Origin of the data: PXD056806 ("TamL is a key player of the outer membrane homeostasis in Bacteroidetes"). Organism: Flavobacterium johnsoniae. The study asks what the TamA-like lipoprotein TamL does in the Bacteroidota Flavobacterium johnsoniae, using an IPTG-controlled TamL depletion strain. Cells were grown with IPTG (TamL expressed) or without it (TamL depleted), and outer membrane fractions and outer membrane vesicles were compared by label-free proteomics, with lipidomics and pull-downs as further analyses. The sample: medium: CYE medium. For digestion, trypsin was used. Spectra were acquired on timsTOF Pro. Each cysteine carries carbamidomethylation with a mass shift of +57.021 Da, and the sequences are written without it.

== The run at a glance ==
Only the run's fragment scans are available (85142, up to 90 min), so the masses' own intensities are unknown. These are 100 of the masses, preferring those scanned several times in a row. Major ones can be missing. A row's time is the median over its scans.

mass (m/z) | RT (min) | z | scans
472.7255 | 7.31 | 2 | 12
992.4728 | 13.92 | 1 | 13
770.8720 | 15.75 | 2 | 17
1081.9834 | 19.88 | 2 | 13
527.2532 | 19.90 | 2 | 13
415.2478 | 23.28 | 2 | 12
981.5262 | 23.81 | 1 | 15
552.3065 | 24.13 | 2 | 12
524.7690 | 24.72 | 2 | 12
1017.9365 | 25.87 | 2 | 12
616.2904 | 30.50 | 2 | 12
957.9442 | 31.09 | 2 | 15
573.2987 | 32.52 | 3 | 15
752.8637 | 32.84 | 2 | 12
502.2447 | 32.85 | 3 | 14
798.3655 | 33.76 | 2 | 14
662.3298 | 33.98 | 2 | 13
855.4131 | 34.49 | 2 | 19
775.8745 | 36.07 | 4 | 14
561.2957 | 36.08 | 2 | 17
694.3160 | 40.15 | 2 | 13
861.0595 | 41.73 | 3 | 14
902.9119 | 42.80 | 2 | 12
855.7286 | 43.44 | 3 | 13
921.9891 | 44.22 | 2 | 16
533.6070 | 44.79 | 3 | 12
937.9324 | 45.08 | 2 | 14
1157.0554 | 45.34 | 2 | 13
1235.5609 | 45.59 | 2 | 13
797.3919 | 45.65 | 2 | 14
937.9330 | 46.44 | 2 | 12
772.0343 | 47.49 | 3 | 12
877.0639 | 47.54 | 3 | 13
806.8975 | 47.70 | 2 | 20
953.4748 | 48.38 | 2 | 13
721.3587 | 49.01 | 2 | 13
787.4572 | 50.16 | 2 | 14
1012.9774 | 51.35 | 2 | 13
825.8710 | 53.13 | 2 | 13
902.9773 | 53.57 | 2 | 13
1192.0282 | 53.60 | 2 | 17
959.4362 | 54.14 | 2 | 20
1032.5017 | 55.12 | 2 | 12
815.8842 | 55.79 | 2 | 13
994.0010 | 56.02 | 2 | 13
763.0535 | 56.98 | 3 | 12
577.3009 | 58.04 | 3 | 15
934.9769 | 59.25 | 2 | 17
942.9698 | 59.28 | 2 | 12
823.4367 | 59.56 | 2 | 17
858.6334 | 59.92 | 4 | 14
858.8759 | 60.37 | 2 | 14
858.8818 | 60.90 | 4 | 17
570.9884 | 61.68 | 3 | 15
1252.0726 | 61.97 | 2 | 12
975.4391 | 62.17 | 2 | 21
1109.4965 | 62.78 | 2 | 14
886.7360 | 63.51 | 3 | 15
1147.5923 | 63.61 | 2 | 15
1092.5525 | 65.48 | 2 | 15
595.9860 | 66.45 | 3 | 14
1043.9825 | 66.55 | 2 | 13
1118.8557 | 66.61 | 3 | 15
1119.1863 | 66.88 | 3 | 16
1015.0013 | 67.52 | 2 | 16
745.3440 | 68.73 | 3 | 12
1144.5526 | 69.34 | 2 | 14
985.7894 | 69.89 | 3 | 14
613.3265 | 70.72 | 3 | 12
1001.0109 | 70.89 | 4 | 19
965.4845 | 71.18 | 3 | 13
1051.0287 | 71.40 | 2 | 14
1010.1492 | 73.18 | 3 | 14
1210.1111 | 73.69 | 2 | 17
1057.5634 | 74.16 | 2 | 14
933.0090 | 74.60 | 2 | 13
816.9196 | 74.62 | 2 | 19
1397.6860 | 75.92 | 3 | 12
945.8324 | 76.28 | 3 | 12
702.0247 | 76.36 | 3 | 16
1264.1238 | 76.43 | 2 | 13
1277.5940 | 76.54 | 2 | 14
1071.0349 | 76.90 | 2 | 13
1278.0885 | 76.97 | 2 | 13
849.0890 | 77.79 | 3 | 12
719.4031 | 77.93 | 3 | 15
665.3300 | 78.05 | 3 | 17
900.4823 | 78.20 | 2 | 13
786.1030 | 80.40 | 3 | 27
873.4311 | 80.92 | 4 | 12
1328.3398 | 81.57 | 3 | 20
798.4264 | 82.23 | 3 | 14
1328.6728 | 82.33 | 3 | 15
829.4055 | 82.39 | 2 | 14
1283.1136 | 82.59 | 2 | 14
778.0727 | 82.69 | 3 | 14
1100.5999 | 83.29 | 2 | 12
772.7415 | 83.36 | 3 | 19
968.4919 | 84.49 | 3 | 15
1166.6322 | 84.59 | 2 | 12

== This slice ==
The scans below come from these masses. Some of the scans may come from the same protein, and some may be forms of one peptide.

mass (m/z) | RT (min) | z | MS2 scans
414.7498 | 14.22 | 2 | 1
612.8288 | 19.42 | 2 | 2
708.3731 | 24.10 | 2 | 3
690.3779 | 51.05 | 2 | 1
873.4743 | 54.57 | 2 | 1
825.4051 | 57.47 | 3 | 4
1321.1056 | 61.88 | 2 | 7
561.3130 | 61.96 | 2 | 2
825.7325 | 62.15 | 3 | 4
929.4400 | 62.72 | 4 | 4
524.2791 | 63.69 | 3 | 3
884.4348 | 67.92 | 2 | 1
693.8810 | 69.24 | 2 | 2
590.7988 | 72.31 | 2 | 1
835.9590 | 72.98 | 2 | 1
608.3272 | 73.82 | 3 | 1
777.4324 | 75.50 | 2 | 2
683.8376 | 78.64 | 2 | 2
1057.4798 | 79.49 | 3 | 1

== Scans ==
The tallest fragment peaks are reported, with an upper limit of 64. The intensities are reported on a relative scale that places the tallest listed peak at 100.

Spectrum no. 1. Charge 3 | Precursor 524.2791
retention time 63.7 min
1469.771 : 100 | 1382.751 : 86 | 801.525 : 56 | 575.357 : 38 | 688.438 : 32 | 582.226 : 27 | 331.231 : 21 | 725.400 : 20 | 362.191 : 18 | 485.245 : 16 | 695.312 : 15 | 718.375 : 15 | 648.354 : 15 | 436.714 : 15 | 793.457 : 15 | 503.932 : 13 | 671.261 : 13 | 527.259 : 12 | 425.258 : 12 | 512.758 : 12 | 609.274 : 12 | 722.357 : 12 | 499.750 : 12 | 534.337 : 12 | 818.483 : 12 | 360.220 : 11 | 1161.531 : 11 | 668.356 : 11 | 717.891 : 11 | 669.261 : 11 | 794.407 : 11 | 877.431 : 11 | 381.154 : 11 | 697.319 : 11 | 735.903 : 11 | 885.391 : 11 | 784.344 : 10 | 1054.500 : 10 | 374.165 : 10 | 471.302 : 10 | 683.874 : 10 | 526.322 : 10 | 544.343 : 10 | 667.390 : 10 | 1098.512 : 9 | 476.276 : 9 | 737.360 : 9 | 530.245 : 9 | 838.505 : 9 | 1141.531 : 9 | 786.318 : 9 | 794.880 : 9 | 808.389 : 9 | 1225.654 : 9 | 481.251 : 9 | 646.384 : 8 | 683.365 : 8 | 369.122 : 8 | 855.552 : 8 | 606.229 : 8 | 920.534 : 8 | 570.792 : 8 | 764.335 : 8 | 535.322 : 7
First choice: TSSNDQHLLPFLAK
ID confidence: 99%
Source protein: Acyl-CoA reductase (Fjoh_2463, A5FH29)
Annotated peaks: 1469.771 is y13; 1382.751 is y12; 801.525 is y7; 575.357 is y5; 688.438 is y6; 331.231 is y3; 648.354 is y11++; 381.154 is internal DQH; 683.365 is y12-NH3++

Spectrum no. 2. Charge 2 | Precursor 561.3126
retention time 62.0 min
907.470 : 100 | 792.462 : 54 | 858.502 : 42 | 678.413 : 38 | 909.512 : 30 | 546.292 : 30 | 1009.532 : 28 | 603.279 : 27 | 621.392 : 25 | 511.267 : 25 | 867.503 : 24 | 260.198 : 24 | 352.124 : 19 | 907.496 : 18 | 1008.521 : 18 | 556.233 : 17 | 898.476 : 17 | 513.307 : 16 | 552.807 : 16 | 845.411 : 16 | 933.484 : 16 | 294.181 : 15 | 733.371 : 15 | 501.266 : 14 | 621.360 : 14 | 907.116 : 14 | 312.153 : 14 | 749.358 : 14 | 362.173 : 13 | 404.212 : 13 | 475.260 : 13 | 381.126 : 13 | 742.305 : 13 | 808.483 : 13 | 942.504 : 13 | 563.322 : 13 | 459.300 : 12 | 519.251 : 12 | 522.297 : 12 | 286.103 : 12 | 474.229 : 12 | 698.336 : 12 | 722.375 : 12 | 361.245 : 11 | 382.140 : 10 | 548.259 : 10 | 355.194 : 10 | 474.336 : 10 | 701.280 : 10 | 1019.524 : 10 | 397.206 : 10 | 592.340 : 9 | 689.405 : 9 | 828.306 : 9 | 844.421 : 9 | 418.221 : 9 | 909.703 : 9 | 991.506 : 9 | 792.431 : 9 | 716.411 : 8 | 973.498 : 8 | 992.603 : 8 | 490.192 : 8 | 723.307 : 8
First choice: LTDNGFLTLK
ID confidence: 99%
Source protein: Acyl-CoA reductase (Fjoh_2463, A5FH29)
Annotated peaks: 792.462 is y7; 678.413 is y6; 621.392 is y5; 260.198 is y2; 907.496 is y8; 1008.521 is y9; 552.807 is parent-NH3++; 845.411 is b8-NH3; 312.153 is b3-H2O; 361.245 is y3; 474.336 is y4; 844.421 is b8-H2O; 991.506 is y9-NH3

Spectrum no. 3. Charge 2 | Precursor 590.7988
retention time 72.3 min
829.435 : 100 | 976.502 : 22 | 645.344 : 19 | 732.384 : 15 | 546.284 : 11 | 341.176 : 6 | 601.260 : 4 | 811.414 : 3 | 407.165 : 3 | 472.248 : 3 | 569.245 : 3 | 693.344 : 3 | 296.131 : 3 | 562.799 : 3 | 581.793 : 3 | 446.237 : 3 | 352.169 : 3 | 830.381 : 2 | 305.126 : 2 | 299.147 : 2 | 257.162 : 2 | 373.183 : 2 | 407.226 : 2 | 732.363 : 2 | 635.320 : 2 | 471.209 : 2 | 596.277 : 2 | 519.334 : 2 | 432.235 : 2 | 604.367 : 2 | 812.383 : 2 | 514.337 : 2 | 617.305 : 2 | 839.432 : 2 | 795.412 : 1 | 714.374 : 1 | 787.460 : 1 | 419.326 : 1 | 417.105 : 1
First choice: GFFPSVGGAWR
ID confidence: 99%
Source protein: SusC-like TonB-dependent receptor (Fjoh_3127, A5FF77)
Annotated peaks: 829.435 is y8; 976.502 is y9; 645.344 is y6; 732.384 is y7; 546.284 is y5; 811.414 is y8-H2O; 581.793 is parent-H2O++; 352.169 is b3; 635.320 is b6; 432.235 is y3; 617.305 is b6-H2O; 714.374 is y7-H2O

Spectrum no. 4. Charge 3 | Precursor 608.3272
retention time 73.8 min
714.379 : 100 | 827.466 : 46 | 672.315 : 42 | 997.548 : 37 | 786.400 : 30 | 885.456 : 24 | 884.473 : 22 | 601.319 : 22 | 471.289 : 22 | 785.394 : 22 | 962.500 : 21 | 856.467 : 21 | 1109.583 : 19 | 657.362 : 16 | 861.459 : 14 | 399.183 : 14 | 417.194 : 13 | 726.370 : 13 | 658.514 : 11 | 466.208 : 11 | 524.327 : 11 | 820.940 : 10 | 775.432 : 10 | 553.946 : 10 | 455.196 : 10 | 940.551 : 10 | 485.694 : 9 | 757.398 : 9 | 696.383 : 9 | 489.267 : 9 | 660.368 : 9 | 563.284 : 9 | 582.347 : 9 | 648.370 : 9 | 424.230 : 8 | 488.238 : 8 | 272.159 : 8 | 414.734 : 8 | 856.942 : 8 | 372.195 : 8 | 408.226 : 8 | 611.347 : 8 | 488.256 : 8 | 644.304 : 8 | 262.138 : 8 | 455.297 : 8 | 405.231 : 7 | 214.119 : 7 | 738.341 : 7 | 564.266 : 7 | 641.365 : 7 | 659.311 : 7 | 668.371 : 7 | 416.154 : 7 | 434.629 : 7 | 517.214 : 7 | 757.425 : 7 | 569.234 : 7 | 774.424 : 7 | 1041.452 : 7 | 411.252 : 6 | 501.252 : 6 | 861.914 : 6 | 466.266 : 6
First choice: LASTDLIFTSYSIVHR
ID confidence: 99%
Source protein: Non-specific serine/threonine protein kinase (Fjoh_1760, A5FJ22)
Annotated peaks: 601.319 is b6; 962.500 is b9; 1109.583 is y9; 861.459 is b8; 524.327 is y4; 757.398 is y6-NH3; 696.383 is b7-H2O; 488.238 is b5; 272.159 is b3; 668.371 is y11++; 774.424 is y6; 411.252 is y3
Apparently also in the isolation window: KAGDWGGLVILGDAPINK (3+), giving 471.289 is y4; 714.379 is y7; 785.394 is b8; 997.548 is b10

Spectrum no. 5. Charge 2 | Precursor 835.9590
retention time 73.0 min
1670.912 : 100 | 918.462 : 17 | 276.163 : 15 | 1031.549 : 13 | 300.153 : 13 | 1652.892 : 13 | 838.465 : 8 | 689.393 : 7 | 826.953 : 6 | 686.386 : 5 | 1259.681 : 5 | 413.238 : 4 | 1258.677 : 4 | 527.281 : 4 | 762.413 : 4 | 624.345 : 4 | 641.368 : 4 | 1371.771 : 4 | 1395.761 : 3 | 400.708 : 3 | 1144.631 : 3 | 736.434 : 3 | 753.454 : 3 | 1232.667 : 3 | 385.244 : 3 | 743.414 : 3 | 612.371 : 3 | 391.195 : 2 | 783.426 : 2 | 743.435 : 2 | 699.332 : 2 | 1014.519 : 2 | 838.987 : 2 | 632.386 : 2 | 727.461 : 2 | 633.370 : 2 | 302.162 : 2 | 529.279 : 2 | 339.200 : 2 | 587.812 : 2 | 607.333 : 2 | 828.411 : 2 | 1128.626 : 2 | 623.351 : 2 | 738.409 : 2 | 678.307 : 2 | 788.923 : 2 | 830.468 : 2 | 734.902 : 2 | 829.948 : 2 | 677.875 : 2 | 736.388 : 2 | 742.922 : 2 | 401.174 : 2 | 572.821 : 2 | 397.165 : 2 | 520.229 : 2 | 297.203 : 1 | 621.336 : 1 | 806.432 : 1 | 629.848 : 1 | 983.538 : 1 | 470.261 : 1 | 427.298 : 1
First choice: ADILNLLNDGKIDTR
ID confidence: 99%
Source protein: Membrane associated serine protease, rhomboid family (SAMN05444388_103193, A0A1M7DN77)
Annotated peaks: 1670.912 is parent; 918.462 is y8; 276.163 is y2; 1031.549 is y9; 300.153 is b3; 689.393 is y6; 826.953 is parent-H2O++; 686.386 is y12++; 1259.681 is y11 iso1; 413.238 is b4; 1258.677 is y11; 527.281 is b5; 1371.771 is y12; 1395.761 is b13; 1144.631 is y10; 736.434 is b7-NH3; 753.454 is b7; 385.244 is a4; 391.195 is y3; 1014.519 is y9-NH3; 623.351 is b6-NH3; 677.875 is y12-NH3++; 742.922 is y13++; 572.821 is y10++; 621.336 is y11-NH3++; 629.848 is y11++

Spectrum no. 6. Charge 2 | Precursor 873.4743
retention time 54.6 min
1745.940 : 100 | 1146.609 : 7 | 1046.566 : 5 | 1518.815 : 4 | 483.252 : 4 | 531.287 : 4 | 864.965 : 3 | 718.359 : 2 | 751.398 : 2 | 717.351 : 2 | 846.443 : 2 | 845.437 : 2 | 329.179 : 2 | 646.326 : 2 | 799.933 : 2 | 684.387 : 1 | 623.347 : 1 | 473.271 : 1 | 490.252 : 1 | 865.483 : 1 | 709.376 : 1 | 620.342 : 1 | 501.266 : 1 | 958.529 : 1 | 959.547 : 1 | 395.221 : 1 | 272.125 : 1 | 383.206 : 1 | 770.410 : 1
First choice: NLTTAVTSIKADELNR
ID confidence: 99%
Source protein: SusC-like TonB-dependent receptor (Fjoh_3127, A5FF77)
Annotated peaks: 1745.940 is parent; 1146.609 is y10; 1518.815 is y14; 483.252 is b5-H2O; 531.287 is y4; 864.965 is parent-NH3++; 751.398 is y14-NH3++; 717.351 is y6; 846.443 is y7 iso1; 845.437 is y7; 329.179 is b3; 646.326 is y5; 623.347 is y11++; 473.271 is a5; 709.376 is y13++; 501.266 is b5; 958.529 is y8; 770.410 is b8-H2O

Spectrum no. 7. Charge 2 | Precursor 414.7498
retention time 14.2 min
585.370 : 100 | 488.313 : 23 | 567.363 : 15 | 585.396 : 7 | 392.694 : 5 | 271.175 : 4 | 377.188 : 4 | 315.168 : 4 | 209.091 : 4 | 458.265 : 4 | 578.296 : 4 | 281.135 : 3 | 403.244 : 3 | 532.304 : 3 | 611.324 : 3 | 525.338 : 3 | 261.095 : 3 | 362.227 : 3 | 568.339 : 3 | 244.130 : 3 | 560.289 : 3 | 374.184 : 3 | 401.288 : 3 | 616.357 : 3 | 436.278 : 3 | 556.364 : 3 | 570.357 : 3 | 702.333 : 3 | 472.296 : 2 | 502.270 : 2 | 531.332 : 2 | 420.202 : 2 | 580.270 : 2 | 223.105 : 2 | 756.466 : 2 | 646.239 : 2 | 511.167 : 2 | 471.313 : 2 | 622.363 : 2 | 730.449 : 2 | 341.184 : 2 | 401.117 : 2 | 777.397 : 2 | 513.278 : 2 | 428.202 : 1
First choice: DKPSIIR
ID confidence: 80%
Close rivals: another sequence or form (confidence 20%)
Source protein: Acyl-CoA reductase (Fjoh_2463, A5FH29), if the peptide is right
Annotated peaks: 585.370 is y5; 488.313 is y4; 567.363 is y5-H2O; 271.175 is y2-NH3; 568.339 is y5-NH3; 244.130 is b2; 401.288 is y3; 341.184 is b3

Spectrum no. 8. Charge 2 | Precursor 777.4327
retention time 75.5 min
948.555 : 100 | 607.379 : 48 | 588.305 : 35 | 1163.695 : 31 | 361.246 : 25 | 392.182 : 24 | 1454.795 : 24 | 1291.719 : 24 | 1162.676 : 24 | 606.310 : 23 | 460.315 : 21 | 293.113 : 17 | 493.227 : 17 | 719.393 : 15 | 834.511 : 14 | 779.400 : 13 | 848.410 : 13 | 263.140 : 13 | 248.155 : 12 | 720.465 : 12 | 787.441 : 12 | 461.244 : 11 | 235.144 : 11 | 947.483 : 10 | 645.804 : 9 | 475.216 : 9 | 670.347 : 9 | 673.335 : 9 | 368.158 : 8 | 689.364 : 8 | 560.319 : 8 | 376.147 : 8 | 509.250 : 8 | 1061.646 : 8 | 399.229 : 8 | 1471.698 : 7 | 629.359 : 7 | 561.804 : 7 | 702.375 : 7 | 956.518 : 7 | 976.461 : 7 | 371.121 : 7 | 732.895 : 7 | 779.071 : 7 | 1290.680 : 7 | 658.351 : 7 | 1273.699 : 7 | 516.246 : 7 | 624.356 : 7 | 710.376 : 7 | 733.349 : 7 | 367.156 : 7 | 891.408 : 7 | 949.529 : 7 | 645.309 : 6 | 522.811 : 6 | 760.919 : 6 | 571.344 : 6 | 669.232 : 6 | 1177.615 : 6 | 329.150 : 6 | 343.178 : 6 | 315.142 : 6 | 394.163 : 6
First choice: VYETINNLFVITK
ID confidence: 99%
Source protein: SusC-like TonB-dependent receptor (Fjoh_3127, A5FF77)
Annotated peaks: 948.555 is y8; 607.379 is y5; 588.305 is b5-H2O; 361.246 is y3; 392.182 is b3; 1454.795 is y12; 1291.719 is y11; 1162.676 is y10; 606.310 is b5; 460.315 is y4; 293.113 is internal YE; 493.227 is b4; 719.393 is y12-NH3++; 834.511 is y7; 263.140 is b2; 720.465 is y6; 235.144 is a2; 947.483 is b8; 475.216 is b4-H2O; 1061.646 is y9; 1273.699 is y11-H2O; 522.811 is y9-NH3++; 394.163 is internal YET

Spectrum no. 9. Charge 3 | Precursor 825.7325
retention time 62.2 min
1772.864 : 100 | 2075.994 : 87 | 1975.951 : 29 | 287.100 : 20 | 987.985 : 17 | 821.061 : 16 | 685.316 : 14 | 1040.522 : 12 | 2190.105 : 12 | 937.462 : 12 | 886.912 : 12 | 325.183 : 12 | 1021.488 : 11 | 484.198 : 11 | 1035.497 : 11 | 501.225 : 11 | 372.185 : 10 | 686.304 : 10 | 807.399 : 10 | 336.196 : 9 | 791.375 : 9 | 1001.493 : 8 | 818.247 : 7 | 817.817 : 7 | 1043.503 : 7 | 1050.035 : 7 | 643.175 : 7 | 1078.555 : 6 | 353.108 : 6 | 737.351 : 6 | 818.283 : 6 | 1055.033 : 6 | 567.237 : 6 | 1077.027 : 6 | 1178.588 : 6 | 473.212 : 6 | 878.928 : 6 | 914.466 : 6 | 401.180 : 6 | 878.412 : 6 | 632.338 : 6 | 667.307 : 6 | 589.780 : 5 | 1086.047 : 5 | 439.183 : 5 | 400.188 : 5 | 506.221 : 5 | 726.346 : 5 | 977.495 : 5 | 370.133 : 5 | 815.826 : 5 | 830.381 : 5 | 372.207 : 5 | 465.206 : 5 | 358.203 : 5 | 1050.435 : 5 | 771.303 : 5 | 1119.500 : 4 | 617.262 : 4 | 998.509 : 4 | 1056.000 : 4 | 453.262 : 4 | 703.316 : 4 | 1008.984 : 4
First choice: N(+0.98)GNLTTTPLNGVDYHYVGDAQPK
ID confidence: 35%
Close rivals: NGN(+0.98)LTTTPLNGVDYHYVGDAQPK (confidence 25%); another sequence or form (confidence 40%)
Source protein: SusC-like TonB-dependent receptor (Fjoh_3127, A5FF77), if the peptide is right
Annotated peaks for the first candidate: 1772.864 is y16; 2075.994 is y19; 287.100 is b3; 987.985 is y18++; 685.316 is b7-H2O; 937.462 is y17++; 484.198 is b5-NH3; 501.225 is b5; 686.304 is b7-NH3; 791.375 is b15-NH3++; 878.412 is y16-NH3++; 1086.047 is y20-H2O++; 400.188 is b4; 703.316 is b7

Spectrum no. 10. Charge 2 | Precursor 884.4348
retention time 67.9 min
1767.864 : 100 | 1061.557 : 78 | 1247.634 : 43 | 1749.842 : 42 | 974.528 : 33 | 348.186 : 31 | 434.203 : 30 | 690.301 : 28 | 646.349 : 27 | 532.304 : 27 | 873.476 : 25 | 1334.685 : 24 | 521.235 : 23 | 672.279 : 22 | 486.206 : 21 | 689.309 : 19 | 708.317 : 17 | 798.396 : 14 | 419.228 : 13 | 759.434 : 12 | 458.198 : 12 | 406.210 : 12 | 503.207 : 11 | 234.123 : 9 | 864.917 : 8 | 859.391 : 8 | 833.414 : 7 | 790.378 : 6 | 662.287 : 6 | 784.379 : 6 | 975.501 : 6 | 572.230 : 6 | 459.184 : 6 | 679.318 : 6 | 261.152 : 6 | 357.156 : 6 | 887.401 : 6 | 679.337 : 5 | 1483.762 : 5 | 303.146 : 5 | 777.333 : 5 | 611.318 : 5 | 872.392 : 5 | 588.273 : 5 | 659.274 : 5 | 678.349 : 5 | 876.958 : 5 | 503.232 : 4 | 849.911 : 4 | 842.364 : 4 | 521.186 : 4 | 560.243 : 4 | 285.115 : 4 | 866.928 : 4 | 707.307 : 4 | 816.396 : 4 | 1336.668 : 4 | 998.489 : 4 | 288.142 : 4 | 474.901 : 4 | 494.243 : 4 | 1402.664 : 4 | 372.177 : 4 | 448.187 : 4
First choice: TANFSWSTNLNLASNK
ID confidence: 99%
Source protein: SusC-like TonB-dependent receptor (Fjoh_3127, A5FF77)
Annotated peaks: 1767.864 is parent; 1061.557 is y10; 1247.634 is y11; 974.528 is y9; 348.186 is y3; 434.203 is b4; 646.349 is y6; 532.304 is y5; 873.476 is y8; 521.235 is b5; 689.309 is b6-H2O; 798.396 is y14++; 419.228 is y4; 759.434 is y7; 406.210 is a4; 679.318 is a6; 261.152 is y2; 707.307 is b6; 1402.664 is b13-H2O

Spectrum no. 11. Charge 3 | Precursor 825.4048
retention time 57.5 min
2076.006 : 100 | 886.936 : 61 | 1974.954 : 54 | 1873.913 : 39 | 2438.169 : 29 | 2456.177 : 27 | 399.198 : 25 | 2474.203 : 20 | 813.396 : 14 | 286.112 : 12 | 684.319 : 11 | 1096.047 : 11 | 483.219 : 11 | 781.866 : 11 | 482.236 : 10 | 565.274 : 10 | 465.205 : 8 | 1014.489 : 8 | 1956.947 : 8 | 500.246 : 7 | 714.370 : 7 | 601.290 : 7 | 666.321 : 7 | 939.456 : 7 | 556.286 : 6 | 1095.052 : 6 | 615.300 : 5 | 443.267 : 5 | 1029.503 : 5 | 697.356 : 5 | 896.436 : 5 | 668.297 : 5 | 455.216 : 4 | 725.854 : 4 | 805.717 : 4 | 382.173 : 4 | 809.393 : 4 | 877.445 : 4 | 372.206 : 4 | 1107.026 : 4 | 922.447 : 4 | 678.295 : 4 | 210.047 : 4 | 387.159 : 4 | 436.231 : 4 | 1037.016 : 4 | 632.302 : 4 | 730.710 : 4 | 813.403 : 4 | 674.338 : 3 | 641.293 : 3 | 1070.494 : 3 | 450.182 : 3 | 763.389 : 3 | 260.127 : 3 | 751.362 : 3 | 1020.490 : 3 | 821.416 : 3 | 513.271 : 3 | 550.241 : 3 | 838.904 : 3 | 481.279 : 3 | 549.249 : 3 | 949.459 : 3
First choice: NGNLTTTPLNGVDYHYVGDAQPK
ID confidence: 99%
Source protein: SusC-like TonB-dependent receptor (Fjoh_3127, A5FF77)
Annotated peaks: 2076.006 is y19; 886.936 is y16++; 1974.954 is y18; 1873.913 is y17; 399.198 is b4; 2474.203 is parent; 286.112 is b3; 684.319 is b7-H2O; 483.219 is b5-NH3; 781.866 is y14++; 482.236 is b5-H2O; 1014.489 is y9; 1956.947 is y18-H2O; 500.246 is b5; 714.370 is y7; 601.290 is b6; 1095.052 is y20++; 615.300 is y6; 443.267 is y4; 1029.503 is y19-H2O++; 697.356 is y7-NH3; 382.173 is b4-NH3; 877.445 is y8; 1107.026 is b21-H2O++; 481.279 is internal PLNGV

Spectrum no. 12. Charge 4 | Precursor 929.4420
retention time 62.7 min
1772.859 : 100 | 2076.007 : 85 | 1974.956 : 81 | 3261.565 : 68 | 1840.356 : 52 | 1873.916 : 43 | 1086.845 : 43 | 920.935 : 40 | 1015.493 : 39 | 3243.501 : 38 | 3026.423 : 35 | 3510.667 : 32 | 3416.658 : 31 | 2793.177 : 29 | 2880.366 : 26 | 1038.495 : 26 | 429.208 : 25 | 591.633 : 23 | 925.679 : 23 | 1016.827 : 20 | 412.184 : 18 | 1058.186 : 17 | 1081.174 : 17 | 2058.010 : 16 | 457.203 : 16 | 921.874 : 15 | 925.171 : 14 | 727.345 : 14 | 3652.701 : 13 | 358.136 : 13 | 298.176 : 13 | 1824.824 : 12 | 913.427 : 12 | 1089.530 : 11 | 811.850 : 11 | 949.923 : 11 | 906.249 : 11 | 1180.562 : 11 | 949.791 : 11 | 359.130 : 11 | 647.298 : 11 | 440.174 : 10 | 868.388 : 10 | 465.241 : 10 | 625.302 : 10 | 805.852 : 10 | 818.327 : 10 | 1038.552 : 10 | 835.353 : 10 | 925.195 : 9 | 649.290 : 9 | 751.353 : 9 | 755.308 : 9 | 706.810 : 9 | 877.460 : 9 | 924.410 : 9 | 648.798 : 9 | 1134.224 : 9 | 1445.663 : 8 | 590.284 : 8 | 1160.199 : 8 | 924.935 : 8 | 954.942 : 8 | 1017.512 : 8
Compared with scan 11, the neutral mass is about 1240.55 Da heavier. The peaks in common include that scan's y17, y18 and y19.
First choice: DANGVSQYYDKNGNLTTTPLNGVDYHYVGDAQPK
ID confidence: 90%
Source protein: SusC-like TonB-dependent receptor (Fjoh_3127, A5FF77)
Annotated peaks: 1772.859 is y16; 2076.007 is y19; 1974.956 is y18; 1873.916 is y17; 1086.845 is y29+++; 3026.423 is y27-NH3; 3510.667 is y32-H2O; 2880.366 is y26; 1038.495 is y19++; 429.208 is a5; 591.633 is y16+++; 412.184 is internal DAQP; 2058.010 is y19-H2O; 457.203 is b5; 925.171 is parent-NH3++++; 358.136 is b4; 1824.824 is b17-NH3; 811.850 is b15-NH3++; 1180.562 is y22++; 440.174 is b5-NH3; 625.302 is y17+++; 818.327 is b8-NH3; 835.353 is b8; 755.308 is b14-NH3++; 706.810 is b13++; 924.935 is parent-H2O++++

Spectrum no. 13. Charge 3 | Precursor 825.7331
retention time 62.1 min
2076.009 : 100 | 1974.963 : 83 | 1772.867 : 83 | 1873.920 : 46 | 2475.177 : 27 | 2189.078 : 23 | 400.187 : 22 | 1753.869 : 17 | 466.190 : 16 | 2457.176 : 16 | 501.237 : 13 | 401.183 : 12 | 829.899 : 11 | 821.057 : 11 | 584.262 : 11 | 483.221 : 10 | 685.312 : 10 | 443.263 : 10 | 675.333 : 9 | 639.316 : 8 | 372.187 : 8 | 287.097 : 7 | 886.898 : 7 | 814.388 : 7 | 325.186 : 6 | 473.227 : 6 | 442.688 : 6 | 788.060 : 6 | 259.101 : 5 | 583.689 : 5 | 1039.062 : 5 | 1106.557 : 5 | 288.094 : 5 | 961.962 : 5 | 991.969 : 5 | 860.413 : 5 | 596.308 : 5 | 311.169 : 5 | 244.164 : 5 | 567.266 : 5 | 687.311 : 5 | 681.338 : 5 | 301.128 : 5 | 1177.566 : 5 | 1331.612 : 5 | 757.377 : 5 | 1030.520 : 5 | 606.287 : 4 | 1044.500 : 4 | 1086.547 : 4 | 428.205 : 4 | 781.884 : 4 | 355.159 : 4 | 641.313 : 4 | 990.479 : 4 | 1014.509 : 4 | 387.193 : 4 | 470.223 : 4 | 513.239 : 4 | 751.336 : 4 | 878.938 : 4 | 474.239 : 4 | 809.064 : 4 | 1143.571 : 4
Relative to scan 11, the neutral mass is about 0.98 Da heavier. Recurring here: that scan's y4, y9, y17, y18 and y19. Moved by the same mass: scan 11's b3 to 287.097, b4 to 400.187, b5 to 501.237.
First choice: N(+0.98)GNLTTTPLNGVDYHYVGDAQPK
ID confidence: 75%
Close rivals: NGN(+0.98)LTTTPLNGVDYHYVGDAQPK (confidence 15%)
Source protein: SusC-like TonB-dependent receptor (Fjoh_3127, A5FF77)
Annotated peaks for the first candidate: 2076.009 is y19; 1974.963 is y18; 1772.867 is y16; 1873.920 is y17; 2475.177 is parent; 2189.078 is y20; 400.187 is b4; 501.237 is b5; 829.899 is y15-NH3++; 584.262 is b6-H2O; 483.221 is b5-H2O; 685.312 is b7-H2O; 443.263 is y4; 372.187 is a4; 287.097 is b3; 325.186 is internal PLN; 259.101 is a3; 860.413 is y8-NH3; 596.308 is internal PLNGVD; 244.164 is y2; 301.128 is internal YH; 1177.566 is y10; 1086.547 is y20-NH3++; 1014.509 is y9; 1143.571 is y21-NH3++

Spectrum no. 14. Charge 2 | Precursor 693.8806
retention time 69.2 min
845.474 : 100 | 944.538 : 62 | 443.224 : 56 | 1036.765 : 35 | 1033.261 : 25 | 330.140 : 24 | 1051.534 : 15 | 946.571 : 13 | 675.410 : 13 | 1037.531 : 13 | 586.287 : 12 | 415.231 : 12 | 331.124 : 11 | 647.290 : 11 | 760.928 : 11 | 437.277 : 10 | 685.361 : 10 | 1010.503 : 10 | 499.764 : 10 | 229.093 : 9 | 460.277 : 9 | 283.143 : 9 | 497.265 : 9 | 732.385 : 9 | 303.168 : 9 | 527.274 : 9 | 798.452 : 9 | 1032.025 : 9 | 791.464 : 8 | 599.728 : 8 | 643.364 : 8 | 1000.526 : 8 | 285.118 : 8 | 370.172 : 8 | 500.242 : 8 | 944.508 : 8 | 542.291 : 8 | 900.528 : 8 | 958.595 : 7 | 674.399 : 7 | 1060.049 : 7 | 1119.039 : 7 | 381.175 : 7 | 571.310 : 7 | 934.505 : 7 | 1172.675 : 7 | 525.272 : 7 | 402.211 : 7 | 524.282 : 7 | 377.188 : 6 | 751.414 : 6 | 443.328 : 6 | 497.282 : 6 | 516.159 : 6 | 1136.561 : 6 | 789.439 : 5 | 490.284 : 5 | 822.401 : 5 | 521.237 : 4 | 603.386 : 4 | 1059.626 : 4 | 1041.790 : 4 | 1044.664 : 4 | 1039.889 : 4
First choice: TNNLVGNITAELK
ID confidence: 99%
Source protein: SusC-like TonB-dependent receptor (Fjoh_3127, A5FF77)
Annotated peaks: 845.474 is y8; 944.538 is y9; 443.224 is b4; 330.140 is b3; 415.231 is a4; 685.361 is parent-NH3++; 460.277 is y4; 643.364 is y12++; 542.291 is b5; 674.399 is y6; 525.272 is b5-NH3; 524.282 is b5-H2O

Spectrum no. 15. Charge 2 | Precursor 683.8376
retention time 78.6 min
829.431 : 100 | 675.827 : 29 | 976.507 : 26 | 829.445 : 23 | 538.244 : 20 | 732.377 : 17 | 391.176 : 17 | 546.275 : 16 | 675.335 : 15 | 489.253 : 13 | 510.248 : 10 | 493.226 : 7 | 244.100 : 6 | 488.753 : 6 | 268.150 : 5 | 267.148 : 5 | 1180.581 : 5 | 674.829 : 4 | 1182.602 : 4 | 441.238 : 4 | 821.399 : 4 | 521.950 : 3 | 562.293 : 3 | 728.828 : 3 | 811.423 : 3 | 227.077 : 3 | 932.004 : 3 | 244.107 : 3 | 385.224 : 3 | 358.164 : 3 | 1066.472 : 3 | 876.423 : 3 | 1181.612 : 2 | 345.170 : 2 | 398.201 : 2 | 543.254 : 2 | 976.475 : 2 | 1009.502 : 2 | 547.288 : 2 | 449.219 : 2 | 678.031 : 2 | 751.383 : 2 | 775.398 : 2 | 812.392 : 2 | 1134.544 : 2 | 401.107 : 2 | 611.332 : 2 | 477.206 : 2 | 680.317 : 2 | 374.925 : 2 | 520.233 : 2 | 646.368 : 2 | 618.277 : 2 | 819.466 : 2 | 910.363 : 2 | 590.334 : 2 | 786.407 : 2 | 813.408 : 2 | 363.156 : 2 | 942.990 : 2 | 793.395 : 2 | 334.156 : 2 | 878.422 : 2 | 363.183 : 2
Against scan 3, this peptide measures about 186.08 Da heavier. Shared peaks include scan 3's y5, y7, y8 and y9. Moved by the same mass: that scan's b3 to 538.244 (b4 here), b6 to 821.399 (b7 here).
First choice: WGFFPSVGGAWR
ID confidence: 99%
Source protein: SusC-like TonB-dependent receptor (Fjoh_3127, A5FF77)
Annotated peaks: 829.431 is y8; 976.507 is y9; 538.244 is b4; 732.377 is y7; 391.176 is b3; 546.275 is y5; 675.335 is parent-NH3++; 489.253 is y4; 510.248 is a4; 488.753 is y9++; 1180.581 is y11; 674.829 is parent-H2O++; 821.399 is b7; 562.293 is y10++; 811.423 is y8-H2O; 244.107 is b2; 398.201 is internal PSVGG; 449.219 is internal GFFP; 812.392 is y8-NH3; 520.233 is b4-H2O; 878.422 is b8; 363.183 is a3

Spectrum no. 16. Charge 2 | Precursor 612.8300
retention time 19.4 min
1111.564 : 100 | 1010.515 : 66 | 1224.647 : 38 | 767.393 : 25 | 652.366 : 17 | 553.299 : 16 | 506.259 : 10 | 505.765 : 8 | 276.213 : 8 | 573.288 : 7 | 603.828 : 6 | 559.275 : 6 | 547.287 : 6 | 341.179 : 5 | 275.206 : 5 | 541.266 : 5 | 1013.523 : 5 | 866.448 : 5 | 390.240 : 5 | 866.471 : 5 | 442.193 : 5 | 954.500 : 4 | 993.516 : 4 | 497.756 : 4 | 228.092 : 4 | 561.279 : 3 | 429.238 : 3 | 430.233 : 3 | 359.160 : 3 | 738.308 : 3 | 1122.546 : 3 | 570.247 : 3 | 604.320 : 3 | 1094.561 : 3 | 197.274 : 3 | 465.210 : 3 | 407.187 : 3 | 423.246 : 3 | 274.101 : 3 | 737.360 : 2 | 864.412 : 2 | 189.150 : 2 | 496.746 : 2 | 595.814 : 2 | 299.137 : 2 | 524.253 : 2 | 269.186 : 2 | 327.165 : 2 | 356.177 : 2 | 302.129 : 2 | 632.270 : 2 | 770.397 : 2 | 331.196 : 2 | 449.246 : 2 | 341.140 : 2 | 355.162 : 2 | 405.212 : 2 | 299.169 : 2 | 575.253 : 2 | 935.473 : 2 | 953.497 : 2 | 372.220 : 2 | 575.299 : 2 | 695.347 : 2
First choice: ITGSVDVYDKK
ID confidence: 99%
Source protein: SusC-like TonB-dependent receptor (Fjoh_3127, A5FF77)
Annotated peaks: 1111.564 is y10; 1010.515 is y9; 1224.647 is parent; 767.393 is y6; 652.366 is y5; 553.299 is y4; 506.259 is internal VYDK; 505.765 is y9++; 573.288 is b6; 603.828 is parent-H2O++; 547.287 is y10-H2O++; 341.179 is b4-H2O; 275.206 is y2; 390.240 is y3; 866.471 is y7; 604.320 is parent-NH3++; 935.473 is y8-H2O; 953.497 is y8; 372.220 is y3-H2O

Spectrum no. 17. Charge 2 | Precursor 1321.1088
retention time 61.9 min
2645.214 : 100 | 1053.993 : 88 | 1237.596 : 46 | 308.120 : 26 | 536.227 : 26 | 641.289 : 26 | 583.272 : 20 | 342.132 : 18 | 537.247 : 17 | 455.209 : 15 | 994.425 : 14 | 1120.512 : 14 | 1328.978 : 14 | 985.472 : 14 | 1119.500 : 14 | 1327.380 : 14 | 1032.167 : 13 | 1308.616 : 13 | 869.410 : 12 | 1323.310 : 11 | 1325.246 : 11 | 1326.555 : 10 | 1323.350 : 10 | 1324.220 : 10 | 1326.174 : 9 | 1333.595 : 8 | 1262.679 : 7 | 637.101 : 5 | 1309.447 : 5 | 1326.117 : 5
First choice: YSGIDPEVEQGGTAPGVDSNNFYPK
ID confidence: 60%
Close rivals: another sequence or form (confidence 40%)
Source protein: SusC-like TonB-dependent receptor (Fjoh_3127, A5FF77), if the peptide is right
Annotated peaks: 1237.596 is y11; 308.120 is b3; 536.227 is b5; 583.272 is internal PEVEQ; 455.209 is internal IDPE; 1308.616 is y12; 869.410 is y7; 1333.595 is b13

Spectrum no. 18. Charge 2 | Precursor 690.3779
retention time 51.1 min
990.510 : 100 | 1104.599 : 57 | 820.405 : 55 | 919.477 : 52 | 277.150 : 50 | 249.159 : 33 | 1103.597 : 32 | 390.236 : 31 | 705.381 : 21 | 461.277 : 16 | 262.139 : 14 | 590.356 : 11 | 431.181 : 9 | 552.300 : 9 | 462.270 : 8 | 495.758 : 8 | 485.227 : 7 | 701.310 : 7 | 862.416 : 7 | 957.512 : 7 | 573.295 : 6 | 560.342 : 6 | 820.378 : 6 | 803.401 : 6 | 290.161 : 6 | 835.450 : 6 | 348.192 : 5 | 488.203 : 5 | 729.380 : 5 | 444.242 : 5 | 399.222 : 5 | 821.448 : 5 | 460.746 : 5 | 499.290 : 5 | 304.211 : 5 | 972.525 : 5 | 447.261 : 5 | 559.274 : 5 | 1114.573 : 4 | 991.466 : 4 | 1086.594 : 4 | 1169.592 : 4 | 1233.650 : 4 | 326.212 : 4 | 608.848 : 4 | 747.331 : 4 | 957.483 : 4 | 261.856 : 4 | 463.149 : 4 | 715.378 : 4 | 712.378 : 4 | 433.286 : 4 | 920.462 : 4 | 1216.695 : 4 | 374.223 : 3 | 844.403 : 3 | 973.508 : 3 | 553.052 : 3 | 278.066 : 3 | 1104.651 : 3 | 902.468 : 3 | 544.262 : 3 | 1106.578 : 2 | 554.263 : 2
First choice: YLIAVDDSLKDK
ID confidence: 99%
Source protein: Acyl-CoA reductase (Fjoh_2463, A5FH29)
Annotated peaks: 990.510 is b9; 820.405 is y7; 919.477 is y8; 277.150 is b2; 249.159 is a2; 1103.597 is y10; 390.236 is b3; 705.381 is y6; 461.277 is b4; 262.139 is y2; 590.356 is y5; 431.181 is internal DDSL; 552.300 is y10++; 495.758 is y9++; 560.342 is b5; 399.222 is internal IAVD; 1233.650 is b11; 608.848 is y11++; 1216.695 is y11

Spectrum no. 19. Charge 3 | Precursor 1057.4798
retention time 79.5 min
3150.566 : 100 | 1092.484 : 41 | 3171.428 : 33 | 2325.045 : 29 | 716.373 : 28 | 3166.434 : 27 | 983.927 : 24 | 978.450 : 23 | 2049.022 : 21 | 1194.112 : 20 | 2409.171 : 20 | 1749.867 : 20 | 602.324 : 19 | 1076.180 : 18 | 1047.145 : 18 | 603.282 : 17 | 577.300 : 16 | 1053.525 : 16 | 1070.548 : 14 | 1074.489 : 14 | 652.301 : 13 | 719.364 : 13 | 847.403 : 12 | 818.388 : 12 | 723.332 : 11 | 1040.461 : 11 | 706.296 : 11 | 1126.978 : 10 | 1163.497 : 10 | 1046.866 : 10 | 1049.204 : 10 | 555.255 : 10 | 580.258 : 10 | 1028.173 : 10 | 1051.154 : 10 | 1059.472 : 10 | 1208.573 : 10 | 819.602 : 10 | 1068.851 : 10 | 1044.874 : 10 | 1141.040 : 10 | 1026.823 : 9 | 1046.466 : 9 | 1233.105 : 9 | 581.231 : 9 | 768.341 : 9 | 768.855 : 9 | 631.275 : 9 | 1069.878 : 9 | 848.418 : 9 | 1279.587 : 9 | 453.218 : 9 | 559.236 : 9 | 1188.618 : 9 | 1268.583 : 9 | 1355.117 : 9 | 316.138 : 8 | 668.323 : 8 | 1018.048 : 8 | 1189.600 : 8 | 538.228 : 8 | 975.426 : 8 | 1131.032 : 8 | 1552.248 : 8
First choice: TQIAYNGYYGFEEVSNELNMMNADQLR
ID confidence: 90%
Source protein: SusC-like TonB-dependent receptor (Fjoh_3127, A5FF77)
Annotated peaks: 1092.484 is y9; 716.373 is y6; 978.450 is y8; 602.324 is y5; 603.282 is y10++; 577.300 is b5; 1074.489 is b9; 847.403 is y7; 1040.461 is y18-NH3++; 768.341 is y13++; 538.228 is y9-NH3++

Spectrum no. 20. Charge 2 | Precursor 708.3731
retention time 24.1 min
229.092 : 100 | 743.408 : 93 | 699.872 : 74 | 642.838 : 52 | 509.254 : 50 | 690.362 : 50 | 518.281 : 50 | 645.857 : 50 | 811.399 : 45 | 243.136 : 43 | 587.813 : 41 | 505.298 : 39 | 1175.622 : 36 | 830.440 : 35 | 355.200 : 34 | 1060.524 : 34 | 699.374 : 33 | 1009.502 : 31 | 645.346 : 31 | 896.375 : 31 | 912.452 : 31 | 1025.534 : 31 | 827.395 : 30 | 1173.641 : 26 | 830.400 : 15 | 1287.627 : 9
First choice: EIITESHTISASK
ID confidence: 90%
Source protein: Non-specific serine/threonine protein kinase (Fjoh_1760, A5FJ22)
Annotated peaks: 743.408 is y7; 699.872 is parent-NH3++; 243.136 is b2; 505.298 is y5; 830.440 is y8; 1060.524 is y10; 699.374 is parent-H2O++

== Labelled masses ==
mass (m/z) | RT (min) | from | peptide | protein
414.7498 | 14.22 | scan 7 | DKPSIIR (uncertain) | Acyl-CoA reductase (A5FH29), if the peptide is right
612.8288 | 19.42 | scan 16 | ITGSVDVYDKK | SusC-like TonB-dependent receptor (A5FF77)
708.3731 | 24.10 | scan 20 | EIITESHTISASK | Non-specific serine/threonine protein kinase (A5FJ22)
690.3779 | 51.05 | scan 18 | YLIAVDDSLKDK | Acyl-CoA reductase (A5FH29)
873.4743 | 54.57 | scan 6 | NLTTAVTSIKADELNR | SusC-like TonB-dependent receptor (A5FF77)
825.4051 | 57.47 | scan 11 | NGNLTTTPLNGVDYHYVGDAQPK | SusC-like TonB-dependent receptor (A5FF77)
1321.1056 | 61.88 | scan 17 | YSGIDPEVEQGGTAPGVDSNNFYPK (uncertain) | SusC-like TonB-dependent receptor (A5FF77), if the peptide is right
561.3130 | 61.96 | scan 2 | LTDNGFLTLK | Acyl-CoA reductase (A5FH29)
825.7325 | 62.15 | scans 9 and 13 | N(+0.98)GNLTTTPLNGVDYHYVGDAQPK (site uncertain) | SusC-like TonB-dependent receptor (A5FF77)
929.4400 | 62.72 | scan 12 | DANGVSQYYDKNGNLTTTPLNGVDYHYVGDAQPK | SusC-like TonB-dependent receptor (A5FF77)
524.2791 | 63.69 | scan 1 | TSSNDQHLLPFLAK | Acyl-CoA reductase (A5FH29)
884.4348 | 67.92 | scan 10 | TANFSWSTNLNLASNK | SusC-like TonB-dependent receptor (A5FF77)
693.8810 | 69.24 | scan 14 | TNNLVGNITAELK | SusC-like TonB-dependent receptor (A5FF77)
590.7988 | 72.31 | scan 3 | GFFPSVGGAWR | SusC-like TonB-dependent receptor (A5FF77)
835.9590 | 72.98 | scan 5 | ADILNLLNDGKIDTR | Membrane associated serine protease, rhomboid family (A0A1M7DN77)
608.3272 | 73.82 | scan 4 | LASTDLIFTSYSIVHR | Non-specific serine/threonine protein kinase (A5FJ22)
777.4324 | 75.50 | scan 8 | VYETINNLFVITK | SusC-like TonB-dependent receptor (A5FF77)
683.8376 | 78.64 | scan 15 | WGFFPSVGGAWR | SusC-like TonB-dependent receptor (A5FF77)
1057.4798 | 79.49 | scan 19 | TQIAYNGYYGFEEVSNELNMMNADQLR | SusC-like TonB-dependent receptor (A5FF77)

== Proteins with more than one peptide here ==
- Scans 1, 2 and 18: 3 peptides of Acyl-CoA reductase (Fjoh_2463, A5FH29). These scans cover residues 124-149 and 271-280 of its 354 residues. Scan 7 may belong here too.
- Scans 3, 6, 8, 10, 11, 12, 13, 14, 15, 16 and 19: 10 peptides of SusC-like TonB-dependent receptor (Fjoh_3127, A5FF77). These scans cover residues 118-133, 234-260, 413-425, 604-615, 702-712, 755-770, 823-856 and 954-966 of its 1003 residues. Scans 9 and 17 may belong here too.
- Scans 4 and 20: 2 peptides of Non-specific serine/threonine protein kinase (Fjoh_1760, A5FJ22). These scans cover residues 374-386 and 601-616 of its 966 residues.